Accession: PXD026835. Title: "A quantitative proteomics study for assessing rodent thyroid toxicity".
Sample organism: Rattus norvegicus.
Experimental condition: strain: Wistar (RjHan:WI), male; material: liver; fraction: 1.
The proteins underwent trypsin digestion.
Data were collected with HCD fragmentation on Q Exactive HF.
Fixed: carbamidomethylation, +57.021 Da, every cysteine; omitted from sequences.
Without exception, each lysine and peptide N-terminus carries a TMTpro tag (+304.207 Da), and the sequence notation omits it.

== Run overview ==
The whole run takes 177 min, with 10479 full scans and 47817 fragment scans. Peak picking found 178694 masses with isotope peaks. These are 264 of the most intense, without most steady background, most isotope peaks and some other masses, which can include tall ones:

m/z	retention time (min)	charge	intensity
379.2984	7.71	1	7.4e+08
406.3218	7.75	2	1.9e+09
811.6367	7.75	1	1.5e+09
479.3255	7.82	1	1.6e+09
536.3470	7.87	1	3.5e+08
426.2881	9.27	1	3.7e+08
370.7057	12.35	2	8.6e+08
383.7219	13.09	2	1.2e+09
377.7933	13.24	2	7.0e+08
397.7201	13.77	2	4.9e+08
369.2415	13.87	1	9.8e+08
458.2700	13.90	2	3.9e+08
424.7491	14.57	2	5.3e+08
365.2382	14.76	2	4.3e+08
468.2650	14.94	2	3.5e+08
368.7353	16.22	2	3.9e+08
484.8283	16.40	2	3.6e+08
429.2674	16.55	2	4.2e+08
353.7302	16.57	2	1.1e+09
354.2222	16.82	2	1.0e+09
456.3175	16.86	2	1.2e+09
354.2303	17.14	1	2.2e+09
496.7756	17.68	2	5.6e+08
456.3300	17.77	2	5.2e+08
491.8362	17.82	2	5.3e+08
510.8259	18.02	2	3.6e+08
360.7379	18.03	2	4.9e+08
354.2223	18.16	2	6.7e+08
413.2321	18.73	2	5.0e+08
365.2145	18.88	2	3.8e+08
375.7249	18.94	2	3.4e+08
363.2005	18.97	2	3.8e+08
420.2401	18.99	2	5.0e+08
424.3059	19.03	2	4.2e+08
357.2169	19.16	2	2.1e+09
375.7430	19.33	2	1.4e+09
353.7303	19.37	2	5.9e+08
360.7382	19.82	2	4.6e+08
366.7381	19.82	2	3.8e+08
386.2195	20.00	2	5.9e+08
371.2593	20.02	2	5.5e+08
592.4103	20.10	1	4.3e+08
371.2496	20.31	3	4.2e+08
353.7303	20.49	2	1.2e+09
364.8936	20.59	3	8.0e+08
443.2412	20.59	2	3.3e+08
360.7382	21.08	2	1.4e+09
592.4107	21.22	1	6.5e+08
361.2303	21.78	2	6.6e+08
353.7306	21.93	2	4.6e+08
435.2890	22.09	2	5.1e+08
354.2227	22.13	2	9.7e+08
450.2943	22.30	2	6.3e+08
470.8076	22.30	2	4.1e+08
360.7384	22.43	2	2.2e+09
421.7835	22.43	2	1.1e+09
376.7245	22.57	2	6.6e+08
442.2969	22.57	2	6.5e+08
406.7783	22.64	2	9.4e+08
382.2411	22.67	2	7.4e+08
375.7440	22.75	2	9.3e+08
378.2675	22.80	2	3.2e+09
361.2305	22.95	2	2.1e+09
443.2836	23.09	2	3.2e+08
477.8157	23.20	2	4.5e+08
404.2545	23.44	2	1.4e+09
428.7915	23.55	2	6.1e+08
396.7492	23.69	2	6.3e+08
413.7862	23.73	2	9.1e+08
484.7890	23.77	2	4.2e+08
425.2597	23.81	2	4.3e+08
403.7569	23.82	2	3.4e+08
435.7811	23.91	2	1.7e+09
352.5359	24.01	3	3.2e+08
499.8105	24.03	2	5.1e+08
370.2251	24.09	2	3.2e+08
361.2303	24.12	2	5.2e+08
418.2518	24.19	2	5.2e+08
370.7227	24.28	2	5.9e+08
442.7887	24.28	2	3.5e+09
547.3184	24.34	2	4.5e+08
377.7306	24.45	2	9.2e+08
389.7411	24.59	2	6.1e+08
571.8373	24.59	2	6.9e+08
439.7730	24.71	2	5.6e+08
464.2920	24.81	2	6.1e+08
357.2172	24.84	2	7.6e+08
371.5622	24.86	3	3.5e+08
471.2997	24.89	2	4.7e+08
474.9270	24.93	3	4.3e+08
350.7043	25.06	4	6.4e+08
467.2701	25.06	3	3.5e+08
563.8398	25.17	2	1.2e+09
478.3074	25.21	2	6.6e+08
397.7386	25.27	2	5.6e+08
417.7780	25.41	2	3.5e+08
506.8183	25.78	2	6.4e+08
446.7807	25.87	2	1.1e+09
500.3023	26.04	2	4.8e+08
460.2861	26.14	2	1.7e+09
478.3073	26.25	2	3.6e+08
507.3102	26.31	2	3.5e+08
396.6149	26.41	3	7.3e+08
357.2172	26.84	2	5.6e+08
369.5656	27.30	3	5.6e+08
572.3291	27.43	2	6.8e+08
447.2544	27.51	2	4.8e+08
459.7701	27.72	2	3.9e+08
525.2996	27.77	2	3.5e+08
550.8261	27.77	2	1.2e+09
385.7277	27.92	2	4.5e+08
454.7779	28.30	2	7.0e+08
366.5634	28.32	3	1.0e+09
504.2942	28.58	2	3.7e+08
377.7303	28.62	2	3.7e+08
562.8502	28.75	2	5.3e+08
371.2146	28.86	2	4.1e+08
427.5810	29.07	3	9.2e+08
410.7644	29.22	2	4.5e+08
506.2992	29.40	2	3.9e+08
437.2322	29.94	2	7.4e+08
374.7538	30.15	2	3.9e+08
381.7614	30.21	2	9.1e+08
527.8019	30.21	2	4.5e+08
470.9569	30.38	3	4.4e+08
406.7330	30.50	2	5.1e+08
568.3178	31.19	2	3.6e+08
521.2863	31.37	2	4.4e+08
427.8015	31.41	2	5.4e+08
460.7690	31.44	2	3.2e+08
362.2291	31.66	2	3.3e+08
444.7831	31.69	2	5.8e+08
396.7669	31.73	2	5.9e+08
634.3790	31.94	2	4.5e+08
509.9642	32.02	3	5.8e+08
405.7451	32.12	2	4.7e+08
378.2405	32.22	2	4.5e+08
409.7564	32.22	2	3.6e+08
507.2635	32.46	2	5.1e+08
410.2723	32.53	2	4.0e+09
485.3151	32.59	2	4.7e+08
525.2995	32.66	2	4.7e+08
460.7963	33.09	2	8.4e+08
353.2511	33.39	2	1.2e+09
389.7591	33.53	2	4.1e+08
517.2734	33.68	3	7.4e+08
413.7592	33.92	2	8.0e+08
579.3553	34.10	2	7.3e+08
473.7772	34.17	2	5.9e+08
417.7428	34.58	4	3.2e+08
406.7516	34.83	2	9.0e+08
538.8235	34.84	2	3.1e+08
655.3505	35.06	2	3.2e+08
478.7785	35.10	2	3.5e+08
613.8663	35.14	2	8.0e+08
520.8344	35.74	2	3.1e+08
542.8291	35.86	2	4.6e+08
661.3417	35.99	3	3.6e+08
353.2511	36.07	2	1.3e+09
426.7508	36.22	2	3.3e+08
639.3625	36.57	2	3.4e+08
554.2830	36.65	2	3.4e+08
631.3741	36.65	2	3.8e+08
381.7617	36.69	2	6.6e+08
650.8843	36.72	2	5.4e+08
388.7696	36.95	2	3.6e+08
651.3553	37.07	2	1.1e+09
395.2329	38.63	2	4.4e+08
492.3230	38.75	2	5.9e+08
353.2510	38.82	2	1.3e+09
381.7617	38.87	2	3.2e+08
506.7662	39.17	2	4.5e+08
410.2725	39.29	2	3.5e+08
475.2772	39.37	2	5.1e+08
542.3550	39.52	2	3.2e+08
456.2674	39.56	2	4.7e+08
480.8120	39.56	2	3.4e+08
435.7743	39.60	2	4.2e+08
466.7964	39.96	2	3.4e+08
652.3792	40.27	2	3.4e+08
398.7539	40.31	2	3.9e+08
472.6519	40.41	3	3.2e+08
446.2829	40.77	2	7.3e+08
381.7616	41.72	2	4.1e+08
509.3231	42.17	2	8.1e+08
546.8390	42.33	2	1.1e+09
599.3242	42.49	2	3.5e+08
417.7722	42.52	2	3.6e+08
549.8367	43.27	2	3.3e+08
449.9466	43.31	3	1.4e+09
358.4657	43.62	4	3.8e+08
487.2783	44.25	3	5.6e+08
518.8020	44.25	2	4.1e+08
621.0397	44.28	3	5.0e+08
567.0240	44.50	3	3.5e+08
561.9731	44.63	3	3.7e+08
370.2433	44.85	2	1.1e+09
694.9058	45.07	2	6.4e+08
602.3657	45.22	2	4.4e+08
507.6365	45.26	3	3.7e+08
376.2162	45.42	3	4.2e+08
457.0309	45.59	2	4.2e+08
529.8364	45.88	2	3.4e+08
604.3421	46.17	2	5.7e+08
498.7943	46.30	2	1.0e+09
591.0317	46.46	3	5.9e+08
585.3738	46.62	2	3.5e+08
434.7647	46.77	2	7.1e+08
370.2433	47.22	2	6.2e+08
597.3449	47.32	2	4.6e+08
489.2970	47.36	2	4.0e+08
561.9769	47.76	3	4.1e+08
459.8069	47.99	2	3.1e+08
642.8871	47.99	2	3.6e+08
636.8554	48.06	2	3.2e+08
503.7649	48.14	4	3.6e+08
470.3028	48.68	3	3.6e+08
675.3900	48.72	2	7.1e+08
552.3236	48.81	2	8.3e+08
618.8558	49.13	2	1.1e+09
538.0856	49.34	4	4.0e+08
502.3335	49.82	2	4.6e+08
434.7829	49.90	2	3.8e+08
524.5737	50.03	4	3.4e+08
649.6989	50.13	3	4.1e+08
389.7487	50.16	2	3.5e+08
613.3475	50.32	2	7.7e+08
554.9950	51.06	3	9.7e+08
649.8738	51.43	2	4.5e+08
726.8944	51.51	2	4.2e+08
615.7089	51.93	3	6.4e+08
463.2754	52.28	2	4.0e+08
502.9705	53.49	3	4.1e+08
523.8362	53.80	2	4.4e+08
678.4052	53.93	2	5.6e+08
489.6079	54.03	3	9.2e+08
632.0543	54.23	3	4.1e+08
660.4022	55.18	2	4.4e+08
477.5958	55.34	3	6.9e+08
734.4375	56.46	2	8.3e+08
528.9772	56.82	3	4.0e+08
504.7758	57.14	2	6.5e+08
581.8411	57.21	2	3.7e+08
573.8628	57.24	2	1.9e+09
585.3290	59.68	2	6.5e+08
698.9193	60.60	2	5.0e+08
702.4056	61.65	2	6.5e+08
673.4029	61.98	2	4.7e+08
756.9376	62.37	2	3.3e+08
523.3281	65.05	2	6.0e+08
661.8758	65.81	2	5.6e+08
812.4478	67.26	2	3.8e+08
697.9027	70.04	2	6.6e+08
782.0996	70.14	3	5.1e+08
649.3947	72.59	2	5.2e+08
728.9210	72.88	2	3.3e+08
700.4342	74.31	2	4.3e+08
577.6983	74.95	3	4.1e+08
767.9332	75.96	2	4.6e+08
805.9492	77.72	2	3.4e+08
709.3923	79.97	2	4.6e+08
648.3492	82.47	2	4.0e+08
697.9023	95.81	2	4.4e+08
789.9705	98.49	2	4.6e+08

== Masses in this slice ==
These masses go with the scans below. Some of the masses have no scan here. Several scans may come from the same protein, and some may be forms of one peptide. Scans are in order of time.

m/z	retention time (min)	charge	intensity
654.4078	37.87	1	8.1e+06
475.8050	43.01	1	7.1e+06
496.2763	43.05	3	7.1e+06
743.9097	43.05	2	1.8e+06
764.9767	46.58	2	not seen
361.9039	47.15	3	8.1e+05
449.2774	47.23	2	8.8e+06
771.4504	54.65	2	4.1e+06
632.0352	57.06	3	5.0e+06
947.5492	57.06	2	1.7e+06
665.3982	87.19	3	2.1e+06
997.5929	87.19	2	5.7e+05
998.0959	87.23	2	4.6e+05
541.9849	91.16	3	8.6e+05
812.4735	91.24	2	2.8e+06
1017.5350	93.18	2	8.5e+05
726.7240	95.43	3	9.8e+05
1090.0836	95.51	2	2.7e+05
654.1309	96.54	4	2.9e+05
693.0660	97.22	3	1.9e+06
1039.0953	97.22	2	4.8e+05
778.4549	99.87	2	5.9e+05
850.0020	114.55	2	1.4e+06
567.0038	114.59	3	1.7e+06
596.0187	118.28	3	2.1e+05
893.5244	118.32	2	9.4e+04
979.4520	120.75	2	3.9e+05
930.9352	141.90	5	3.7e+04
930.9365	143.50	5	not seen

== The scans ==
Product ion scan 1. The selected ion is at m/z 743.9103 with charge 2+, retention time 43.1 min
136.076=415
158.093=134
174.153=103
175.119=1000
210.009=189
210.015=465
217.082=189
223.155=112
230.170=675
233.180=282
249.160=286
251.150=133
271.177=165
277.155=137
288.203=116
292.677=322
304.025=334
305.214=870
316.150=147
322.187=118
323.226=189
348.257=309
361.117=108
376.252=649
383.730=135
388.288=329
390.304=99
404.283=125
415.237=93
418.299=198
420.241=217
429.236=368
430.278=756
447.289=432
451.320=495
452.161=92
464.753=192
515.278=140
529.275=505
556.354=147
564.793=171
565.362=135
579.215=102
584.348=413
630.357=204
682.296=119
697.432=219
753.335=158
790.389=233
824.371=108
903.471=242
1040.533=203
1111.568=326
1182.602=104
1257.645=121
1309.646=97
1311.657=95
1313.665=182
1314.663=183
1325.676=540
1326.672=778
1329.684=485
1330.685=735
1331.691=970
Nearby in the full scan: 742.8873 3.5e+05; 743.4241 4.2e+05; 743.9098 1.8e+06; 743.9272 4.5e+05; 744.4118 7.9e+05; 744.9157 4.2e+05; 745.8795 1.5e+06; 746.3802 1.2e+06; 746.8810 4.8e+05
Annotation:
| m/z | ion |
|---|---|
| 175.119 | y1 +R |
| 288.203 | y2 +L |
| 430.278 | y4 +AA |
| 630.357 | y6 +AE |
| 790.389 | y7 +C |
| 903.471 | y8 +L |
| 1040.533 | y9 +H |
| 1111.568 | y10 +A |
| 376.252 | b1 +A |
| 447.289 | b2 +A |
| 584.348 | b3 +H |
| 697.432 | b4 +L |
| 429.236 | b5^2 +C |
| 464.753 | b6^2 +A |
| 529.275 | b7^2 +E |
| 564.793 | b8^2 +A |
| 158.093 | y1-NH3 |
| 271.177 | y2-NH3 |
| 348.257 | a1 |
| 556.354 | a3 |
| 322.187 | int(AHL) |
| 361.117 | int(CAE) |
| 305.214 | whole tag |
Proposed sequence: AAHLCAEAALR
Probability correct: 99%
Runners-up: none close
Source protein: Proliferation-associated protein 2G4 (Pa2g4, Q6AYD3)

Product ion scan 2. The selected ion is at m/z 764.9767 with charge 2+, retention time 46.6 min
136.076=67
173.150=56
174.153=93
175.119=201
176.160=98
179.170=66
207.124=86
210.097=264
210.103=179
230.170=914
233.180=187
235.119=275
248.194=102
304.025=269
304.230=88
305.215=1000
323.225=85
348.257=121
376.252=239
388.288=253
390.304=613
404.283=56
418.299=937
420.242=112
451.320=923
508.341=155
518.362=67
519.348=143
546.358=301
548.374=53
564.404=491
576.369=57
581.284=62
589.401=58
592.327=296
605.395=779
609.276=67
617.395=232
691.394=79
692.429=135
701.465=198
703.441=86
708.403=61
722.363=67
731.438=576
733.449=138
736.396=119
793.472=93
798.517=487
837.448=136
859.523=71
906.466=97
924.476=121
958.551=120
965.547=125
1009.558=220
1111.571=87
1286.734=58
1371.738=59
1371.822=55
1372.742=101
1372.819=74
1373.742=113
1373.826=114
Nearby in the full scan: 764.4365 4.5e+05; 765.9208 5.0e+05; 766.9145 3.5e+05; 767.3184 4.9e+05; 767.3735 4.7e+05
Annotation:
| m/z | ion |
|---|---|
| 451.320 | y1 +K |
| 564.404 | y2 +L |
| 701.465 | y3 +H |
| 798.517 | y4 +P |
| 418.299 | b1 +L |
| 546.358 | b2 +Q |
| 617.395 | b3 +A |
| 731.438 | b4 +N |
| 965.547 | b6 +PH |
| 390.304 | a1 |
| 518.362 | a2 |
| 589.401 | a3 |
| 703.441 | a4 |
| 305.215 | whole tag |
Proposed sequence: LQANPHLK
Probability correct: 99%
Runners-up: none close
Source protein: Aminoacylase-1A (Acy1a, Q6AYS7)
Further peaks fit a co-eluting peptide: ITGCTSPGK (2+), giving y2 508.341, b2 519.348, b3 576.369, y3 605.395, y4 692.429, b4 736.396, y5 793.472, b5 837.448, b6 924.476, y8 1111.571

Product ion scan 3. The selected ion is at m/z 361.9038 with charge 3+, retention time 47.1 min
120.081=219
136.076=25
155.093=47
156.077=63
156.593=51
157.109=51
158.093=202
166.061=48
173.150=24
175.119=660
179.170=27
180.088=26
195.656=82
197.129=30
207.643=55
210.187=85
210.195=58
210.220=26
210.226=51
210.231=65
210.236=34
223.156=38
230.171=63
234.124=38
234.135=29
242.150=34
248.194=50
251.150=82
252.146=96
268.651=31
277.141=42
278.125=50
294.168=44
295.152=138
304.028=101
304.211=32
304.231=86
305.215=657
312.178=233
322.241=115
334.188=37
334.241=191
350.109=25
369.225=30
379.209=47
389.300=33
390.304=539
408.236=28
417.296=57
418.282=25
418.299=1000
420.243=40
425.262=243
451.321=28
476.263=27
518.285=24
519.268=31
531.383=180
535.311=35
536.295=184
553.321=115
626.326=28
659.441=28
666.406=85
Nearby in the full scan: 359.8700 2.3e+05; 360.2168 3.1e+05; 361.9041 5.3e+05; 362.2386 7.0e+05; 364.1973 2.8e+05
Annotation:
| m/z | ion |
|---|---|
| 175.119 | y1 +R |
| 312.178 | y2 +H |
| 156.593 | y2^2 |
| 425.262 | y3 +L |
| 553.321 | y5 +AG |
| 666.406 | y6 +L |
| 418.299 | b1 +I |
| 531.383 | b2 +L |
| 659.441 | b4 +AG |
| 157.109 | y1-H2O |
| 158.093 | y1-NH3 |
| 294.168 | y2-H2O |
| 295.152 | y2-NH3 |
| 408.236 | y3-NH3 |
| 536.295 | y5-NH3 |
| 268.651 | y5-NH3^2 |
| 390.304 | a1 |
| 223.156 | int(LH-CO) |
| 242.150 | int(LAG) |
| 251.150 | int(LH) |
| 379.209 | int(AGLH) |
| 305.215 | whole tag |
Proposed sequence: ILAGLHR
Probability correct: 98%
Runners-up: none close
Source protein: Arf-GAP with Rho-GAP domain, ANK repeat and PH domain-containing protein 1 (Arap1, A0A8I6AQA1)

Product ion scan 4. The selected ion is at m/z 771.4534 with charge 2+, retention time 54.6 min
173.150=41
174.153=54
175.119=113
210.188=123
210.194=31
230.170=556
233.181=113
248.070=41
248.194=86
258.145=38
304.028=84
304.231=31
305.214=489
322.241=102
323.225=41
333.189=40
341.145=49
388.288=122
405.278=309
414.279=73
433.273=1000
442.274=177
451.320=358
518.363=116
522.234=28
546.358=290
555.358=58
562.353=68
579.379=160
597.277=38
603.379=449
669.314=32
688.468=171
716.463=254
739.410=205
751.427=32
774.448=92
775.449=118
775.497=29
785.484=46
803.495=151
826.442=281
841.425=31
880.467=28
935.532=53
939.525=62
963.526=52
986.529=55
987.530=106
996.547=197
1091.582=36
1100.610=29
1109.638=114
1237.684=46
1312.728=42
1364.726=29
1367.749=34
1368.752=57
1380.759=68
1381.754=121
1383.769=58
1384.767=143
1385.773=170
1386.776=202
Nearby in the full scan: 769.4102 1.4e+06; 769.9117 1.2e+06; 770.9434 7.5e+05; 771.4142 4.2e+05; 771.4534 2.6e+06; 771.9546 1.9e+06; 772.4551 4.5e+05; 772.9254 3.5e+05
Annotation:
| m/z | ion |
|---|---|
| 451.320 | y1 +K |
| 579.379 | y2 +Q |
| 739.410 | y3 +C |
| 826.442 | y4 +S |
| 939.525 | y5 +L |
| 996.547 | y6 +G |
| 1109.638 | y7 +L |
| 433.273 | b1 +Q |
| 546.358 | b2 +L |
| 603.379 | b3 +G |
| 716.463 | b4 +L |
| 803.495 | b5 +S |
| 963.526 | b6 +C |
| 1091.582 | b7 +Q |
| 562.353 | y2-NH3 |
| 785.484 | b5-H2O |
| 405.278 | a1 |
| 518.363 | a2 |
| 688.468 | a4 |
| 775.497 | a5 |
| 935.532 | a6 |
| 248.070 | int(SC) |
| 258.145 | int(GLS) |
| 305.214 | whole tag |
Proposed sequence: QLGLSCQK
Probability correct: 99%
Runners-up: none close
Source protein: Aminoacylase-1A (Acy1a, Q6AYS7)

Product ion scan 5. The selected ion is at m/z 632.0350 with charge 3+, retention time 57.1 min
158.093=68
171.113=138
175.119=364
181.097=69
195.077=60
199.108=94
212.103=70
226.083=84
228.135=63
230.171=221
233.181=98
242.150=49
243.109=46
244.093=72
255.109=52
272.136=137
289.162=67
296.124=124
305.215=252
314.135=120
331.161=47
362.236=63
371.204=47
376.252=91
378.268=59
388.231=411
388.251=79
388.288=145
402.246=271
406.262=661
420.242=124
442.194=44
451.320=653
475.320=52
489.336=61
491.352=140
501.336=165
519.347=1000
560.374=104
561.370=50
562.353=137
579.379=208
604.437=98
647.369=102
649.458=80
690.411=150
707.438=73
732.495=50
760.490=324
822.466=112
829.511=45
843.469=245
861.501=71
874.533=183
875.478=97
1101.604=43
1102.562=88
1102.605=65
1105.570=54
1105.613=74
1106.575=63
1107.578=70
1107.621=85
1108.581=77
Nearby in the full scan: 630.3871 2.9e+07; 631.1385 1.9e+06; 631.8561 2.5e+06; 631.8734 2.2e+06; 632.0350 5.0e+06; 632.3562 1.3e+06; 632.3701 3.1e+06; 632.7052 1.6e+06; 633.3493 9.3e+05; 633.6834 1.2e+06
Annotation:
| m/z | ion |
|---|---|
| 451.320 | y1 +K |
| 579.379 | y2 +Q |
| 707.438 | y3 +Q |
| 822.466 | y4 +D |
| 406.262 | b1 +T |
| 519.347 | b2 +I |
| 760.490 | b4 +IQ |
| 874.533 | b5 +N |
| 561.370 | y2-H2O |
| 562.353 | y2-NH3 |
| 690.411 | y3-NH3 |
| 501.336 | b2-H2O |
| 378.268 | a1 |
| 491.352 | a2 |
| 604.437 | a3 |
| 732.495 | a4 |
| 171.113 | int(PT-CO) |
| 181.097 | int(PT-H2O) |
| 199.108 | int(PT) |
| 212.103 | int(NP) |
| 242.150 | int(IQ) |
| 243.109 | int(QN) |
| 244.093 | int(DQ) |
| 296.124 | int(PTD-H2O) |
| 314.135 | int(PTD) |
| 442.194 | int(PTDQ) |
| 305.215 | whole tag |
Proposed sequence: TIIQNPTDQQK
Probability correct: 99%
Runners-up: none close
Source protein: Proliferation-associated protein 2G4 (Pa2g4, Q6AYD3)

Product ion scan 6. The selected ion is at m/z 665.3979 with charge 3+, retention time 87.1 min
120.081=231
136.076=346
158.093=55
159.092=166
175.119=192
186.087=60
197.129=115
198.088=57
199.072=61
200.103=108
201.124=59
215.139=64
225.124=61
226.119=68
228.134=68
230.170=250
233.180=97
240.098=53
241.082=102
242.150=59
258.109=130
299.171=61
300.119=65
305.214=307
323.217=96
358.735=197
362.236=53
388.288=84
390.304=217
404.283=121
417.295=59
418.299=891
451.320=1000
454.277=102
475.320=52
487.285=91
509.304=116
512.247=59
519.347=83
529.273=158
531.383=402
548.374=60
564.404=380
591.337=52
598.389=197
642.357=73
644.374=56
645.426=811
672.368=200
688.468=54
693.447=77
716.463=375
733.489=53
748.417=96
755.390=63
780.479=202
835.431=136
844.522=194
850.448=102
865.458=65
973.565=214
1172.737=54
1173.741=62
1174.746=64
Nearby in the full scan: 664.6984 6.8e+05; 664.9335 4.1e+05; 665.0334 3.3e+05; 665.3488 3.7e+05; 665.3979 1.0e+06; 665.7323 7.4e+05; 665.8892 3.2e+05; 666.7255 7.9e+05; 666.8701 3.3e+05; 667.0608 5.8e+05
Annotation:
| m/z | ion |
|---|---|
| 451.320 | y1 +K |
| 564.404 | y2 +I |
| 693.447 | y3 +E |
| 780.479 | y4 +S |
| 418.299 | b1 +I |
| 531.383 | b2 +L |
| 645.426 | b3 +N |
| 716.463 | b4 +A |
| 844.522 | b5 +Q |
| 973.565 | b6 +E |
| 390.304 | a1 |
| 688.468 | a4 |
| 158.093 | int(NA-CO) |
| 186.087 | int(NA) |
| 200.103 | int(AQ) |
| 228.134 | int(LN) |
| 240.098 | int(QE-H2O) |
| 242.150 | int(LQ) |
| 258.109 | int(QE) |
| 299.171 | int(LNA) |
| 305.214 | whole tag |
Proposed sequence: ILNAQELQSEIK
Probability correct: 99%
Runners-up: none close
Source protein: Tryptophan 2,3-dioxygenase (Tdo2, P21643)

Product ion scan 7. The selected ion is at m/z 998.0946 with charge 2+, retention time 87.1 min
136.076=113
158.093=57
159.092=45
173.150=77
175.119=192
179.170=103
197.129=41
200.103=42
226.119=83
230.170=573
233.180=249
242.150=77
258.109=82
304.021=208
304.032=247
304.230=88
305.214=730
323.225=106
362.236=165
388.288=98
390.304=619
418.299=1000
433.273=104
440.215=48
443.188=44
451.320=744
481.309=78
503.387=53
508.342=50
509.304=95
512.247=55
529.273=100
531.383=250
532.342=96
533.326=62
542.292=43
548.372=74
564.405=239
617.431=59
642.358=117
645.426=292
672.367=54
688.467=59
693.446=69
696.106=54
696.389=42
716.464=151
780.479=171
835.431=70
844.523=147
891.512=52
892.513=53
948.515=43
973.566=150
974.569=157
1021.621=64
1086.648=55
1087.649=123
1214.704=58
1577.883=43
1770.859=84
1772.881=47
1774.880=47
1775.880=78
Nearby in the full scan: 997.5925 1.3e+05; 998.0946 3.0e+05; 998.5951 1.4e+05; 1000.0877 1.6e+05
Annotation:
| m/z | ion |
|---|---|
| 451.320 | y1 +K |
| 564.405 | y2 +I |
| 693.446 | y3 +E |
| 780.479 | y4 +S |
| 1021.621 | y6 +LQ |
| 418.299 | b1 +I |
| 531.383 | b2 +L |
| 645.426 | b3 +N |
| 716.464 | b4 +A |
| 844.523 | b5 +Q |
| 973.566 | b6 +E |
| 1086.648 | b7 +L |
| 1214.704 | b8 +Q |
| 891.512 | y5-NH3 |
| 390.304 | a1 |
| 503.387 | a2 |
| 617.431 | a3 |
| 688.467 | a4 |
| 200.103 | int(AQ) |
| 242.150 | int(LQ) |
| 258.109 | int(QE) |
| 443.188 | int(NAQE) |
| 305.214 | whole tag |
| 892.513 | y5-NH3+i |
| 974.569 | b6+i |
| 1087.649 | b7+i |
Proposed sequence: ILNAQELQSEIK at M+1
Probability correct: 99%
Runners-up: none close
Source protein: Tryptophan 2,3-dioxygenase (Tdo2, P21643)

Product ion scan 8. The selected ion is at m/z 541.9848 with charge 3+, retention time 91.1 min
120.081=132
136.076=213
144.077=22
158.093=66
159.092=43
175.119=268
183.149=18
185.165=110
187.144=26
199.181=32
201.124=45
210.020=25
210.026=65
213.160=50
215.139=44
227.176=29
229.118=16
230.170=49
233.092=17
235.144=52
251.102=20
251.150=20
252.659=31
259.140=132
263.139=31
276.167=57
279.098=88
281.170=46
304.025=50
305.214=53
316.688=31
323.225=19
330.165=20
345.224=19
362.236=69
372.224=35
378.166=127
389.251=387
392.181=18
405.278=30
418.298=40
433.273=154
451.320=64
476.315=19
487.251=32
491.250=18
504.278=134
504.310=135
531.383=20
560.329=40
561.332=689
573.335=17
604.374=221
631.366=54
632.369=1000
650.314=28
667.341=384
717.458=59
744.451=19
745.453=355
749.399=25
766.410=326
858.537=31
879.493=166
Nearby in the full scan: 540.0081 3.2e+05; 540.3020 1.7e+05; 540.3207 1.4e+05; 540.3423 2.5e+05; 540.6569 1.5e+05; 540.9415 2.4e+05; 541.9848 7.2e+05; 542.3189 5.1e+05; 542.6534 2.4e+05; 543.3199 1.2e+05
Annotation:
| m/z | ion |
|---|---|
| 175.119 | y1 +R |
| 276.167 | y2 +T |
| 389.251 | y3 +I |
| 504.278 | y4 +D |
| 667.341 | y5 +Y |
| 766.410 | y6 +V |
| 879.493 | y7 +L |
| 362.236 | b1 +G |
| 433.273 | b2 +A |
| 504.310 | b3 +A |
| 561.332 | b4 +G |
| 632.369 | b5 +A |
| 745.453 | b6 +L |
| 858.537 | b7 +L |
| 158.093 | y1-NH3 |
| 259.140 | y2-NH3 |
| 372.224 | y3-NH3 |
| 487.251 | y4-NH3 |
| 650.314 | y5-NH3 |
| 405.278 | a2 |
| 476.315 | a3 |
| 604.374 | a5 |
| 717.458 | a6 |
| 185.165 | int(LV-CO) |
| 187.144 | int(IT-CO) |
| 199.181 | int(LL-CO) |
| 201.124 | int(DI-CO) |
| 213.160 | int(LV) |
| 215.139 | int(IT) |
| 227.176 | int(LL) |
| 229.118 | int(DI) |
| 235.144 | int(VY-CO) |
| 251.102 | int(YD-CO) |
| 263.139 | int(VY) |
| 279.098 | int(YD) |
| 330.165 | int(DIT) |
| 378.166 | int(VYD) |
| 392.181 | int(YDI) |
| 491.250 | int(LVYD) |
| 136.076 | Imm-Y |
| 305.214 | whole tag |
Proposed sequence: GAAGALLVYDITR
Probability correct: 99%
Runners-up: none close
Source protein: Ras-related protein Rab-2A (Rab2a, P05712)

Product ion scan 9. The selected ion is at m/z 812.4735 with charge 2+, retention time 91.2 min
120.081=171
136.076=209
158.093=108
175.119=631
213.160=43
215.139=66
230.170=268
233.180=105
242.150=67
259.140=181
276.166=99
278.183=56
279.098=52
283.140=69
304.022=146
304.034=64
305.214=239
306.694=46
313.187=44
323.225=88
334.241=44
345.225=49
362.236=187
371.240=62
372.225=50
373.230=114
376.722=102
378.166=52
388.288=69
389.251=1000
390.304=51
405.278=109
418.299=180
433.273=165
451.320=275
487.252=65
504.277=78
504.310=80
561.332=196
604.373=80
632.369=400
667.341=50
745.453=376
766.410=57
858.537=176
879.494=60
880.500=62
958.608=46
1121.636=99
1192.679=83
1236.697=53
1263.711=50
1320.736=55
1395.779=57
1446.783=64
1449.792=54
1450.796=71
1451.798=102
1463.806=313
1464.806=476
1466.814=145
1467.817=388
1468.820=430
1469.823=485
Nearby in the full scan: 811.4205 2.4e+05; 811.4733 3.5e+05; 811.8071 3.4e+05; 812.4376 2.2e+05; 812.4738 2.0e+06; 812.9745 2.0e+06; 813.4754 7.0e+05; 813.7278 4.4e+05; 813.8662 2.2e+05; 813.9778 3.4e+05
The same neutral mass as scan 8, in a different charge state and at about the same time. Shared peaks include that scan's b7, y1, y2, y3, y4, y5, y6 and y7.
Annotation:
| m/z | ion |
|---|---|
| 175.119 | y1 +R |
| 276.166 | y2 +T |
| 389.251 | y3 +I |
| 504.277 | y4 +D |
| 667.341 | y5 +Y |
| 766.410 | y6 +V |
| 879.494 | y7 +L |
| 362.236 | b1 +G |
| 433.273 | b2 +A |
| 504.310 | b3 +A |
| 561.332 | b4 +G |
| 632.369 | b5 +A |
| 745.453 | b6 +L |
| 858.537 | b7 +L |
| 158.093 | y1-NH3 |
| 259.140 | y2-NH3 |
| 371.240 | y3-H2O |
| 372.225 | y3-NH3 |
| 487.252 | y4-NH3 |
| 334.241 | a1 |
| 405.278 | a2 |
| 604.373 | a5 |
| 213.160 | int(LV) |
| 215.139 | int(IT) |
| 242.150 | int(GAL) |
| 279.098 | int(YD) |
| 313.187 | int(AGAL) |
| 378.166 | int(VYD) |
| 136.076 | Imm-Y |
| 305.214 | whole tag |
| 880.500 | y7+i |
Proposed sequence: GAAGALLVYDITR
Probability correct: 99%
Runners-up: none close
Source protein: Ras-related protein Rab-2A (Rab2a, P05712)

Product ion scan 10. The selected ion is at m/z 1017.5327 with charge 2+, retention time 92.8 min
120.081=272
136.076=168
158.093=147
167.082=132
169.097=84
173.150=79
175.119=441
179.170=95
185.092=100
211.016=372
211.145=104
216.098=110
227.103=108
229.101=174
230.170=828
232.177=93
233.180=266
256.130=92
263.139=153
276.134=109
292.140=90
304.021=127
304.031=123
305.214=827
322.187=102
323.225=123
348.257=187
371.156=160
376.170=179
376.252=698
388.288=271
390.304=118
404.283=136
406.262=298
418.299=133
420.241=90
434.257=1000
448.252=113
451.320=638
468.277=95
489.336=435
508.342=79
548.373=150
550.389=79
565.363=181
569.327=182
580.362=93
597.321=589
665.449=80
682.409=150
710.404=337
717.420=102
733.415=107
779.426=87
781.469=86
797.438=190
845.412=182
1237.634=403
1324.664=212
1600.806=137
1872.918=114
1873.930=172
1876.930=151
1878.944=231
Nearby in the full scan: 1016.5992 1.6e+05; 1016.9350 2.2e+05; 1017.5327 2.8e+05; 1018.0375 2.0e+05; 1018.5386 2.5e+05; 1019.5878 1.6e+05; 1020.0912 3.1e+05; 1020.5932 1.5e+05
Annotation:
| m/z | ion |
|---|---|
| 175.119 | y1 +R |
| 322.187 | y2 +F |
| 1237.634 | y11 |
| 1324.664 | y12 +S |
| 1600.806 | y14 +YL |
| 434.257 | b1 +E |
| 597.321 | b2 +Y |
| 710.404 | b3 +L |
| 797.438 | b4 +S |
| 158.093 | y1-NH3 |
| 779.426 | b4-H2O |
| 406.262 | a1 |
| 569.327 | a2 |
| 682.409 | a3 |
| 216.098 | int(ASG) |
| 256.130 | int(SPA) |
| 120.081 | Imm-F |
| 136.076 | Imm-Y |
| 305.214 | whole tag |
Proposed sequence: EYLSPASGFQSLQFR
Probability correct: 90%
Runners-up: none close
Source protein: Tryptophan 2,3-dioxygenase (Tdo2, P21643)

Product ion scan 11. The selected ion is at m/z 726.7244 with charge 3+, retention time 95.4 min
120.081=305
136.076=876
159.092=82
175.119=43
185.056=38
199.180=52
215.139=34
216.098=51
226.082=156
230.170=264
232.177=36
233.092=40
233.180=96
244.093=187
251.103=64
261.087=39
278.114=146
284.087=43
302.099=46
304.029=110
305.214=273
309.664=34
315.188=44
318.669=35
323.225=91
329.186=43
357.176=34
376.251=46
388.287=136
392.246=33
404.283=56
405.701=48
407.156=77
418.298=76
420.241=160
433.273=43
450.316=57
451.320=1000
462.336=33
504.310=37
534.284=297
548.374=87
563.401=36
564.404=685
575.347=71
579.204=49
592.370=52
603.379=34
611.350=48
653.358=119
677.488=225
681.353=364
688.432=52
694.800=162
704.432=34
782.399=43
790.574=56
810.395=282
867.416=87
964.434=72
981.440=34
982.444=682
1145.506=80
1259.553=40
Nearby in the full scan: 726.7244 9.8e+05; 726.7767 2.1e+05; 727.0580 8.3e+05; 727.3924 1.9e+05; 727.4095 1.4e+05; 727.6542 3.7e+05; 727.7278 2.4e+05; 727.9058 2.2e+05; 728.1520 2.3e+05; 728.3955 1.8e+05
Annotation:
| m/z | ion |
|---|---|
| 451.320 | y1 +K |
| 564.404 | y2 +L |
| 677.488 | y3 +L |
| 790.574 | y4 +L |
| 420.241 | b1 +D |
| 534.284 | b2 +N |
| 681.353 | b3 +F |
| 810.395 | b4 +E |
| 867.416 | b5 +G |
| 982.444 | b6 +D |
| 1145.506 | b7 +Y |
| 1259.553 | b8 +N |
| 964.434 | b6-H2O |
| 392.246 | a1 |
| 653.358 | a3 |
| 782.399 | a4 |
| 216.098 | int(NE-CO) |
| 226.082 | int(NE-H2O) |
| 244.093 | int(NE) |
| 278.114 | int(YN) |
| 284.087 | int(EGD-H2O) |
| 302.099 | int(EGD) |
| 357.176 | int(NEL) |
| 407.156 | int(YNE) |
| 120.081 | Imm-F |
| 136.076 | Imm-Y |
| 305.214 | whole tag |
Proposed sequence: DNFEGDYNELLLK
Probability correct: 99%
Runners-up: none close
Source protein: Tryptophan 2,3-dioxygenase (Tdo2, P21643)

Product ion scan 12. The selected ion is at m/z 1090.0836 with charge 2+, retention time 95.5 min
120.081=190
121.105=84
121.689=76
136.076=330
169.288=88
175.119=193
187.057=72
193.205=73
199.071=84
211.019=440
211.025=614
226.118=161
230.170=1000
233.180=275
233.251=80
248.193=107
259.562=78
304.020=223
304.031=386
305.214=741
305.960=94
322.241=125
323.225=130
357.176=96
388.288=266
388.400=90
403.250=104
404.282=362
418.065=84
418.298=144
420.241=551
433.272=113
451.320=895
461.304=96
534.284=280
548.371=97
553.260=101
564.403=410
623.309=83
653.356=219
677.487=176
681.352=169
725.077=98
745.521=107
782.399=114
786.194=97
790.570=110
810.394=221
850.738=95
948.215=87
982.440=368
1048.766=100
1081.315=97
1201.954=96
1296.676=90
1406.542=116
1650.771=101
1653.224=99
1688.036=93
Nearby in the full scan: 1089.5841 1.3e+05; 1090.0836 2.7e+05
Annotation:
| m/z | ion |
|---|---|
| 451.320 | y1 +K |
| 564.403 | y2 +L |
| 677.487 | y3 +L |
| 790.570 | y4 +L |
| 420.241 | b1 +D |
| 534.284 | b2 +N |
| 681.352 | b3 +F |
| 810.394 | b4 +E |
| 982.440 | b6 +GD |
| 653.356 | a3 |
| 782.399 | a4 |
| 357.176 | int(NEL) |
| 120.081 | Imm-F |
| 136.076 | Imm-Y |
| 305.214 | whole tag |
Proposed sequence: DNFEGDYNELLLK at M+1
Probability correct: 99%
Runners-up: none close
Source protein: Tryptophan 2,3-dioxygenase (Tdo2, P21643)

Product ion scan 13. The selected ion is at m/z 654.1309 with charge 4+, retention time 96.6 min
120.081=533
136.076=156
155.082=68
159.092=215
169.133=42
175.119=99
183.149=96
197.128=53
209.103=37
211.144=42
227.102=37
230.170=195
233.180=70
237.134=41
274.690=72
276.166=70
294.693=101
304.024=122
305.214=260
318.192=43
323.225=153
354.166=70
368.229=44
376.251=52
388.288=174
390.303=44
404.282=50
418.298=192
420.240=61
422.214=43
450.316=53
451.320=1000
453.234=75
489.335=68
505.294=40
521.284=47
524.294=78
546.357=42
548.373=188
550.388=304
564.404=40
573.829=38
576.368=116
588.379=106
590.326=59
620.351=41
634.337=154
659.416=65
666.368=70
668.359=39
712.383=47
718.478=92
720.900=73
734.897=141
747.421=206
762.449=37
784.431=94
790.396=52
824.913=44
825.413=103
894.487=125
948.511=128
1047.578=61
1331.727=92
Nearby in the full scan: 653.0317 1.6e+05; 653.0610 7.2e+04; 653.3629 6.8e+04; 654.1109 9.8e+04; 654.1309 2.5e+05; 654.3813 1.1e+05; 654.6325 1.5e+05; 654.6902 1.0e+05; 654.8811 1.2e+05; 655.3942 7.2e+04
Annotation:
| m/z | ion |
|---|---|
| 451.320 | y1 +K |
| 550.388 | y2 +V |
| 418.298 | b1 +I |
| 489.335 | b2 +A |
| 576.368 | b3 +S |
| 762.449 | b4 +W |
| 948.511 | b6 +AD |
| 1047.578 | b7 +V |
| 1331.727 | b10 +VNA |
| 734.897 | b11^2 +H |
| 784.431 | b12^2 +V |
| 390.303 | a1 |
| 548.373 | a3 |
| 422.214 | int(VNAH) |
| 159.092 | Imm-W |
| 305.214 | whole tag |
Proposed sequence: IASWADVVNAHVVPGSGVVK
Probability correct: 99%
Runners-up: none close
Source protein: Uridine 5'-monophosphate synthase (Umps, A0ABK0M2N2)

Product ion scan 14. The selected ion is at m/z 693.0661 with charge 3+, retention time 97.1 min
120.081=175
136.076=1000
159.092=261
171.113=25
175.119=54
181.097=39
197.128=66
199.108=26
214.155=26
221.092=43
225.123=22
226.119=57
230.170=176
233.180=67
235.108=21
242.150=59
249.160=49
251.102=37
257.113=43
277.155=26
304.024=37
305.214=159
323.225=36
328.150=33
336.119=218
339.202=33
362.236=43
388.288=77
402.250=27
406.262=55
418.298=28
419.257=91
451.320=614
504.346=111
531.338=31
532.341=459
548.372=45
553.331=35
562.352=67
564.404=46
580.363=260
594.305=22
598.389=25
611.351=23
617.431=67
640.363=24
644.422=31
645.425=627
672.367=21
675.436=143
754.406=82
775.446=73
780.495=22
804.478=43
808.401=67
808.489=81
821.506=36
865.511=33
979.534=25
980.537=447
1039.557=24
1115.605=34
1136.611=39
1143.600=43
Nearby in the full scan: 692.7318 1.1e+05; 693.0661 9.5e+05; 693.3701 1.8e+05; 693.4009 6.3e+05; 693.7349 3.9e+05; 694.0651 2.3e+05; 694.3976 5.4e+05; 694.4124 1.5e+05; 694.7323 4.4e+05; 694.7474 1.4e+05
Annotation:
| m/z | ion |
|---|---|
| 451.320 | y1 +K |
| 580.363 | y2 +E |
| 821.506 | y4 +QL |
| 362.236 | b1 +G |
| 419.257 | b2 +G |
| 532.341 | b3 +L |
| 645.425 | b4 +I |
| 808.489 | b5 +Y |
| 865.511 | b6 +G |
| 980.537 | b7 +D |
| 1143.600 | b8 +Y |
| 562.352 | y2-H2O |
| 675.436 | y3-H2O |
| 804.478 | y4-NH3 |
| 402.250 | y4-H2O^2 |
| 504.346 | a3 |
| 617.431 | a4 |
| 780.495 | a5 |
| 1115.605 | a8 |
| 171.113 | int(GL) |
| 214.155 | int(LQ-CO) |
| 221.092 | int(YG) |
| 242.150 | int(LQ) |
| 249.160 | int(IY-CO) |
| 277.155 | int(IY) |
| 336.119 | int(YGD) |
| 136.076 | Imm-Y |
| 305.214 | whole tag |
Proposed sequence: GGLIYGDYLQLEK
Probability correct: 99%
Runners-up: none close
Source protein: Tryptophan 2,3-dioxygenase (Tdo2, P21643)
Further peaks fit a co-eluting peptide: TFSNWPTYPQLYVR (3+), giving y1 175.119, b2 553.331, b3 640.363, b4 754.406, y6 775.446, y8 1039.557, y9 1136.611

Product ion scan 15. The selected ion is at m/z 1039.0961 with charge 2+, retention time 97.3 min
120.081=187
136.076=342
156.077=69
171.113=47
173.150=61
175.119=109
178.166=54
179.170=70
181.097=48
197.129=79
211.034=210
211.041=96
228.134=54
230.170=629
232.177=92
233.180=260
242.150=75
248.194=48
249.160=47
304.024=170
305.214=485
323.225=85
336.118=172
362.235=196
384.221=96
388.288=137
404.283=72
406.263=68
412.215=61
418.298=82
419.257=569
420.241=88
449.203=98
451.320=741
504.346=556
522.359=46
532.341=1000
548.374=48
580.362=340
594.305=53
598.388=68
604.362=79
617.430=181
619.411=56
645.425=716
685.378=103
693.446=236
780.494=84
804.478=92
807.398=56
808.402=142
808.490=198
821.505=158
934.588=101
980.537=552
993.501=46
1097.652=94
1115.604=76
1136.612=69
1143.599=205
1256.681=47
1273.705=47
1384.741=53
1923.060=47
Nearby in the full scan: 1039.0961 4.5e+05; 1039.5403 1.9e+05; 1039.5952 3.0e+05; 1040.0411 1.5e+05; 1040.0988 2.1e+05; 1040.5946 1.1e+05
Same neutral mass as scan 14, in a different charge state and at about the same time. Shared peaks include that scan's b3, b4, b5, b7, b8, y1, y2 and y4.
Annotation:
| m/z | ion |
|---|---|
| 451.320 | y1 +K |
| 580.362 | y2 +E |
| 693.446 | y3 +L |
| 821.505 | y4 +Q |
| 934.588 | y5 +L |
| 1097.652 | y6 +Y |
| 362.235 | b1 +G |
| 419.257 | b2 +G |
| 532.341 | b3 +L |
| 645.425 | b4 +I |
| 808.490 | b5 +Y |
| 980.537 | b7 +GD |
| 1143.599 | b8 +Y |
| 1256.681 | b9 +L |
| 1384.741 | b10 +Q |
| 804.478 | y4-NH3 |
| 504.346 | a3 |
| 617.430 | a4 |
| 780.494 | a5 |
| 1115.604 | a8 |
| 171.113 | int(GL) |
| 242.150 | int(LQ) |
| 336.118 | int(YGD) |
| 449.203 | int(IYGD) |
| 136.076 | Imm-Y |
| 305.214 | whole tag |
Proposed sequence: GGLIYGDYLQLEK
Probability correct: 99%
Runners-up: none close
Source protein: Tryptophan 2,3-dioxygenase (Tdo2, P21643)

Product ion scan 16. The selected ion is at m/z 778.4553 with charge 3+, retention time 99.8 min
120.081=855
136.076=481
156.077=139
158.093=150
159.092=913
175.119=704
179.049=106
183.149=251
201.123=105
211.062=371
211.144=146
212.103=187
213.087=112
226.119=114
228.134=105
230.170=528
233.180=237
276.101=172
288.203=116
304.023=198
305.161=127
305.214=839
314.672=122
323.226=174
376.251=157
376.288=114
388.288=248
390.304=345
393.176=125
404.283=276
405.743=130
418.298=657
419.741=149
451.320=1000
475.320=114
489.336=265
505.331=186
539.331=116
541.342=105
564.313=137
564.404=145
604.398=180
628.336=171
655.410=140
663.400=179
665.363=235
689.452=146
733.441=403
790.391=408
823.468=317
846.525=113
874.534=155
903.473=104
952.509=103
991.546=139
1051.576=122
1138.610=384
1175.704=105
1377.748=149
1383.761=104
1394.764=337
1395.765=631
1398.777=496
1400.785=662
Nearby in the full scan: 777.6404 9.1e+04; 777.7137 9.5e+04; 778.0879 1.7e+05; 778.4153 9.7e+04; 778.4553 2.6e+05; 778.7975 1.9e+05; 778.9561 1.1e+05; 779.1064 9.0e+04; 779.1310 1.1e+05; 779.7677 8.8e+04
Annotation: no assignments
Proposed sequence: no confident match

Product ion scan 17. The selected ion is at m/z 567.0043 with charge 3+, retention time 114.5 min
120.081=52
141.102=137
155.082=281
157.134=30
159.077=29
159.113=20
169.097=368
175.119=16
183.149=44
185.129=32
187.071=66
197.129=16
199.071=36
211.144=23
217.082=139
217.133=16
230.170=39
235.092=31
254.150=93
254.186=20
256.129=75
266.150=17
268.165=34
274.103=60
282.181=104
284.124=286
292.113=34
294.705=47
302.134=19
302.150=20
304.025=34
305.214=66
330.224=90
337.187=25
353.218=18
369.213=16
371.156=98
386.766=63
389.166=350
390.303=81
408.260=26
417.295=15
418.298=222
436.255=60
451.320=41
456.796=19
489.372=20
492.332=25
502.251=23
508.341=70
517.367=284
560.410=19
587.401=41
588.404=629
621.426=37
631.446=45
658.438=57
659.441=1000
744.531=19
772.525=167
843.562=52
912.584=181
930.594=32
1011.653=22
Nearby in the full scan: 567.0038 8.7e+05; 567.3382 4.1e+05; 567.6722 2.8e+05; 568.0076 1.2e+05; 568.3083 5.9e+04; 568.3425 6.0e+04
Annotation:
| m/z | ion |
|---|---|
| 235.092 | y2 +ES |
| 292.113 | y3 +G |
| 389.166 | y4 +P |
| 502.251 | y5 +L |
| 418.298 | b1 +L |
| 517.367 | b2 +V |
| 588.404 | b3 +A |
| 659.441 | b4 +A |
| 772.525 | b5 +L |
| 843.562 | b6 +A |
| 930.594 | b7 +S |
| 217.082 | y2-H2O |
| 274.103 | y3-H2O |
| 371.156 | y4-H2O |
| 912.584 | b7-H2O |
| 1011.653 | b8-H2O |
| 390.303 | a1 |
| 489.372 | a2 |
| 560.410 | a3 |
| 631.446 | a4 |
| 744.531 | a5 |
| 141.102 | int(PA-CO) |
| 155.082 | int(PG) |
| 157.134 | int(AL-CO) |
| 159.077 | int(AS) |
| 169.097 | int(PA) |
| 183.149 | int(LP-CO) |
| 185.129 | int(AL) |
| 187.071 | int(GE) |
| 197.129 | int(VP) |
| 211.144 | int(LP) |
| 268.165 | int(VPA) |
| 282.181 | int(PAL) |
| 284.124 | int(PGE) |
| 436.255 | int(PALPG) |
| 305.214 | whole tag |
Proposed sequence: LVAALASVPALPGES
Probability correct: 99%
Runners-up: none close
Source protein: Aminoacylase-1A (Acy1a, Q6AYS7) (or a close relative)

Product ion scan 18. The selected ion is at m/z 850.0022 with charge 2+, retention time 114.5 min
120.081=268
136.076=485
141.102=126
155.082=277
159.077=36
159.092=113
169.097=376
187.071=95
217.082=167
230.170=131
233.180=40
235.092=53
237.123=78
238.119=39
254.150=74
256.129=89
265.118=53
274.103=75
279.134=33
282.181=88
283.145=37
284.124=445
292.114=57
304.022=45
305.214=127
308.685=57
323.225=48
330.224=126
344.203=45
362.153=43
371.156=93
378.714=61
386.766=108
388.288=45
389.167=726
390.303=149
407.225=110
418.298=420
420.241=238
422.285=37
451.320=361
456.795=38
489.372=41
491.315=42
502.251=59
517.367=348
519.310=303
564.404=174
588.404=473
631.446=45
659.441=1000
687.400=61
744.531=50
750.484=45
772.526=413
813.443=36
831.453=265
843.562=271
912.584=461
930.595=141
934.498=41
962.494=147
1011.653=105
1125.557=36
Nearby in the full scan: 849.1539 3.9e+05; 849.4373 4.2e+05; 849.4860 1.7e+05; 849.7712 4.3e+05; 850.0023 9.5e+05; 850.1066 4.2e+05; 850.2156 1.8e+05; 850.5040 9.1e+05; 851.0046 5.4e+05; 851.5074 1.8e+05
The same neutral mass as scan 17, at another charge and at about the same time. The peaks in common include scan 17's b4, b5, b6, b7, y2, y3, y4 and y5.
Annotation:
| m/z | ion |
|---|---|
| 235.092 | y2 +ES |
| 292.114 | y3 +G |
| 389.167 | y4 +P |
| 502.251 | y5 +L |
| 418.298 | b1 +L |
| 517.367 | b2 +V |
| 588.404 | b3 +A |
| 659.441 | b4 +A |
| 772.526 | b5 +L |
| 843.562 | b6 +A |
| 930.595 | b7 +S |
| 217.082 | y2-H2O |
| 274.103 | y3-H2O |
| 371.156 | y4-H2O |
| 912.584 | b7-H2O |
| 1011.653 | b8-H2O |
| 390.303 | a1 |
| 489.372 | a2 |
| 631.446 | a4 |
| 744.531 | a5 |
| 141.102 | int(PA-CO) |
| 155.082 | int(PG) |
| 159.077 | int(AS) |
| 169.097 | int(PA) |
| 187.071 | int(GE) |
| 282.181 | int(PAL) |
| 284.124 | int(PGE) |
| 305.214 | whole tag |
Proposed sequence: LVAALASVPALPGES
Probability correct: 99%
Runners-up: none close
Source protein: Aminoacylase-1A (Acy1a, Q6AYS7) (or a close relative)
Further peaks fit a co-eluting peptide: DVPASGMYFMTYEWLK (3+), giving y1 451.320, b2 519.310, y2 564.404, b4 687.400, y3 750.484, b6 831.453, b7 962.494, b8 1125.557

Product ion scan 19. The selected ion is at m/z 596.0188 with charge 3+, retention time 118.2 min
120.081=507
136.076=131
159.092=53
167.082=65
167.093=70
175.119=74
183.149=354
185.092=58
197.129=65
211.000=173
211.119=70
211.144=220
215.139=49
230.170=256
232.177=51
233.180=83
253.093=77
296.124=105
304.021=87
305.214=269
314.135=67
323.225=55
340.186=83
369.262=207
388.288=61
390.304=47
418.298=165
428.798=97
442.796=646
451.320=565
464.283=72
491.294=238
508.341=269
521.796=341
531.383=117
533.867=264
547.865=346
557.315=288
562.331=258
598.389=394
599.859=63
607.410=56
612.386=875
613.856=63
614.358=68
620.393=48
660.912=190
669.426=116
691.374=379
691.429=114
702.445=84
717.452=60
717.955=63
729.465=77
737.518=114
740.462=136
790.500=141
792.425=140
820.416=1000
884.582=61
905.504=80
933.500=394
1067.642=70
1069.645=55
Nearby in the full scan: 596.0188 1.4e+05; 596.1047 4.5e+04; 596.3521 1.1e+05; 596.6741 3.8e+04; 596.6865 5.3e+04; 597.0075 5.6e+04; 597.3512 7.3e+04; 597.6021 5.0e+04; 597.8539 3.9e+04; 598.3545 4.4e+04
Annotation:
| m/z | ion |
|---|---|
| 451.320 | y1 +K |
| 598.389 | y2 +F |
| 669.426 | y3 +A |
| 740.462 | y4 +A |
| 491.294 | b1 +W |
| 562.331 | b2 +A |
| 691.374 | b3 +E |
| 820.416 | b4 +E |
| 933.500 | b5 +L |
| 792.425 | a4 |
| 905.504 | a5 |
| 120.081 | Imm-F |
| 159.092 | Imm-W |
| 305.214 | whole tag |
Proposed sequence: WAEELIAAFK
Probability correct: 99%
Runners-up: none close
Source protein: Citramalyl-CoA lyase, mitochondrial (Clybl, Q5I0K3)

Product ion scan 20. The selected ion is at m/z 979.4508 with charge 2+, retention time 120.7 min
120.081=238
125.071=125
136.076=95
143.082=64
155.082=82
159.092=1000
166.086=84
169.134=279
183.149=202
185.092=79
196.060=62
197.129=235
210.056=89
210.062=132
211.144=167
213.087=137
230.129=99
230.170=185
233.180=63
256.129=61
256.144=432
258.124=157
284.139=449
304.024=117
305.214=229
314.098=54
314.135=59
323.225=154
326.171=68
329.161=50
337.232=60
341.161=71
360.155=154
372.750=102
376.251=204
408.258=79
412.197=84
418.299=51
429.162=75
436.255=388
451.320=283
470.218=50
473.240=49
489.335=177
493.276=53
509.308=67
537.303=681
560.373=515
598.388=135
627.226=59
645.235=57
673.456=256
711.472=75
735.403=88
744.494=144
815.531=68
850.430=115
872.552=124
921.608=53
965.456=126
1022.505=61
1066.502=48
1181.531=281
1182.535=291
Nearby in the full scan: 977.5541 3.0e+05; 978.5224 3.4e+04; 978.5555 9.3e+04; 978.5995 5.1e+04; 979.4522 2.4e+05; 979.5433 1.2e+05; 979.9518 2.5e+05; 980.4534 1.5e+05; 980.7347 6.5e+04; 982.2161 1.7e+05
Annotation:
| m/z | ion |
|---|---|
| 166.086 | y1 +F |
| 436.255 | b1 +M |
| 537.303 | b2 +T |
| 735.403 | b4 +PT |
| 850.430 | b5 +D |
| 965.456 | b6 +D |
| 1066.502 | b7 +T |
| 1181.531 | b8 +D |
| 408.258 | a1 |
| 509.308 | a2 |
| 314.135 | int(PTD) |
| 329.161 | int(WAA) |
| 429.162 | int(PTDD) |
| 470.218 | int(PWW) |
| 645.235 | int(PTDDTD) |
| 120.081 | Imm-F |
| 159.092 | Imm-W |
| 305.214 | whole tag |
| 1182.535 | b8+i |
Proposed sequence: MTPTDDTDPWWAAF
Probability correct: 99%
Runners-up: none close
Source protein: Aminoacylase-1A (Acy1a, Q6AYS7) (or a close relative)

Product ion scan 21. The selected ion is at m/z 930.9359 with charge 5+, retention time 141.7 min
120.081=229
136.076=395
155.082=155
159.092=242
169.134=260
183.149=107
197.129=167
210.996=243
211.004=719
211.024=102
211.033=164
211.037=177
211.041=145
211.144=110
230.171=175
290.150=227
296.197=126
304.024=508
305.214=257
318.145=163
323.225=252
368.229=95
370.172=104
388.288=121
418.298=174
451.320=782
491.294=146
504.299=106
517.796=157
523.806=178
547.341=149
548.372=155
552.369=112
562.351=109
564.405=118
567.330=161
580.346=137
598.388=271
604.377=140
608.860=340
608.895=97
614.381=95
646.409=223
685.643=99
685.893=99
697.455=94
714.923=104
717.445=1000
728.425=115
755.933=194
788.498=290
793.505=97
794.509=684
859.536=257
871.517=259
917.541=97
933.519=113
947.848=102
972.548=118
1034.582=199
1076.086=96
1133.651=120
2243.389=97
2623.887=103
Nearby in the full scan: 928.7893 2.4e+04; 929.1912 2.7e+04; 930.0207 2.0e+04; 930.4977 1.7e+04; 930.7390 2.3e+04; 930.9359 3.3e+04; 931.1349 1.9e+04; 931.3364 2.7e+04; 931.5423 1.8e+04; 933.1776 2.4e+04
Annotation:
| m/z | ion |
|---|---|
| 451.320 | y1 +K |
| 598.388 | y2 +F |
| 697.455 | y3 +V |
| 794.509 | y4 +P |
| 418.298 | b1 +I |
| 547.341 | b2 +E |
| 646.409 | b3 +V |
| 717.445 | b4 +A |
| 871.517 | b6 +PG |
| 1034.582 | b7 +Y |
| 1133.651 | b8 +V |
| 296.197 | int(VVP) |
| 318.145 | int(PGY) |
| 370.172 | int(PGTN) |
| 120.081 | Imm-F |
| 136.076 | Imm-Y |
| 159.092 | Imm-W |
| 305.214 | whole tag |
Proposed sequence: IEVAPGYVITVLTWPGTNPLLHSILLNSHTDVVPVFK at M+2
Probability correct: 85%
Runners-up: none close
Source protein: Aminoacylase-1A (Acy1a, Q6AYS7)

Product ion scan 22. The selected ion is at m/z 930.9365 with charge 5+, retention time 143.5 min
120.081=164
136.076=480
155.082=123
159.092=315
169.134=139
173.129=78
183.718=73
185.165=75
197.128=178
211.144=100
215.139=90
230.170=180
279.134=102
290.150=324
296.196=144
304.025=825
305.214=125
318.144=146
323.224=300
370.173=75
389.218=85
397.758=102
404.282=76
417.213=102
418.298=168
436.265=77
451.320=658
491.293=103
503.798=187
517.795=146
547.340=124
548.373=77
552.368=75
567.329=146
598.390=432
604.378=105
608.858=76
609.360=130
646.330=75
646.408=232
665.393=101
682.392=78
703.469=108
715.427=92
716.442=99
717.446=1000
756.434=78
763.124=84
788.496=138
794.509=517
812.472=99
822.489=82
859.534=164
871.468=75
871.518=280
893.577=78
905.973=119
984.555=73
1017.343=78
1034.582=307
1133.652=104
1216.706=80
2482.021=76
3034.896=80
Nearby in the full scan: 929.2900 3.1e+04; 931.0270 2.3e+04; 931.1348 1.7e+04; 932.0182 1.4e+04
Annotation:
| m/z | ion |
|---|---|
| 451.320 | y1 +K |
| 598.390 | y2 +F |
| 794.509 | y4 +PV |
| 397.758 | y4^2 |
| 893.577 | y5 +V |
| 418.298 | b1 +I |
| 547.340 | b2 +E |
| 646.408 | b3 +V |
| 717.446 | b4 +A |
| 871.518 | b6 +PG |
| 1034.582 | b7 +Y |
| 1133.652 | b8 +V |
| 155.082 | int(PG) |
| 169.134 | int(VP-CO) |
| 197.128 | int(VP) |
| 211.144 | int(PL) |
| 215.139 | int(IT) |
| 296.196 | int(VVP) |
| 318.144 | int(PGY) |
| 370.173 | int(PGTN) |
| 417.213 | int(PGYV) |
| 120.081 | Imm-F |
| 136.076 | Imm-Y |
| 159.092 | Imm-W |
| 305.214 | whole tag |
Proposed sequence: IEVAPGYVITVLTWPGTNPLLHSILLNSHTDVVPVFK at M+2
Probability correct: 85%
Runners-up: none close
Source protein: Aminoacylase-1A (Acy1a, Q6AYS7)

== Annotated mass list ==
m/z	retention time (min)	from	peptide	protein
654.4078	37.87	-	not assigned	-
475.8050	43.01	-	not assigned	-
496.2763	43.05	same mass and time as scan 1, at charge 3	AAHLCAEAALR	Pa2g4
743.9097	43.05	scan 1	AAHLCAEAALR	Pa2g4
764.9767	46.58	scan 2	LQANPHLK	Acy1a
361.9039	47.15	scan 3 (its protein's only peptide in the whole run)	ILAGLHR	Arap1 (rests on one peptide)
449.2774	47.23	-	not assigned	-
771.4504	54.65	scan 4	QLGLSCQK	Acy1a
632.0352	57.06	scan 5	TIIQNPTDQQK	Pa2g4
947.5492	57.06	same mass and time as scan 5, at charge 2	TIIQNPTDQQK	Pa2g4
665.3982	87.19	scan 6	ILNAQELQSEIK	Tdo2
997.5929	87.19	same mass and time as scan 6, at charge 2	ILNAQELQSEIK	Tdo2
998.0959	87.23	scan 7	ILNAQELQSEIK at M+1	Tdo2
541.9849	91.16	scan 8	GAAGALLVYDITR	Rab2a
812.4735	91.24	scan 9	GAAGALLVYDITR	Rab2a
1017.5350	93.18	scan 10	EYLSPASGFQSLQFR	Tdo2
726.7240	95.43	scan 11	DNFEGDYNELLLK	Tdo2
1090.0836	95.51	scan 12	DNFEGDYNELLLK at M+1	Tdo2
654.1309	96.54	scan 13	IASWADVVNAHVVPGSGVVK	Umps
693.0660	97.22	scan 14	GGLIYGDYLQLEK	Tdo2
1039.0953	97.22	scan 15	GGLIYGDYLQLEK	Tdo2
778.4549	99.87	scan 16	not assigned	-
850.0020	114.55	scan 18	LVAALASVPALPGES	Acy1a (or a close relative)
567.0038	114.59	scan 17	LVAALASVPALPGES	Acy1a (or a close relative)
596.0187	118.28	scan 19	WAEELIAAFK	Clybl
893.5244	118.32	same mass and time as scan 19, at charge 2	WAEELIAAFK	Clybl
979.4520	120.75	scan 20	MTPTDDTDPWWAAF	Acy1a (or a close relative)
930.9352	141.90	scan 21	IEVAPGYVITVLTWPGTNPLLHSILLNSHTDVVPVFK at M+2	Acy1a
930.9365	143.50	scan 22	IEVAPGYVITVLTWPGTNPLLHSILLNSHTDVVPVFK at M+2	Acy1a

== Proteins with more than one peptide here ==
- Scans 1 and 5: 2 peptides of Proliferation-associated protein 2G4 (Pa2g4, Q6AYD3). These scans cover residues 145-155 and 200-210 of its 394 residues.
- Scans 2, 4, 17, 18, 20, 21 and 22: 5 peptides of Aminoacylase-1A (Acy1a, Q6AYS7). These scans cover residues 44-88, 237-244, 314-327 and 394-408 of its 408 residues. 2 of the peptides could also come from a close relative.
- Scans 6, 7, 10, 11, 12, 14 and 15: 4 peptides of Tryptophan 2,3-dioxygenase (Tdo2, P21643). These scans cover residues 38-62, 145-159 and 182-194 of its 406 residues.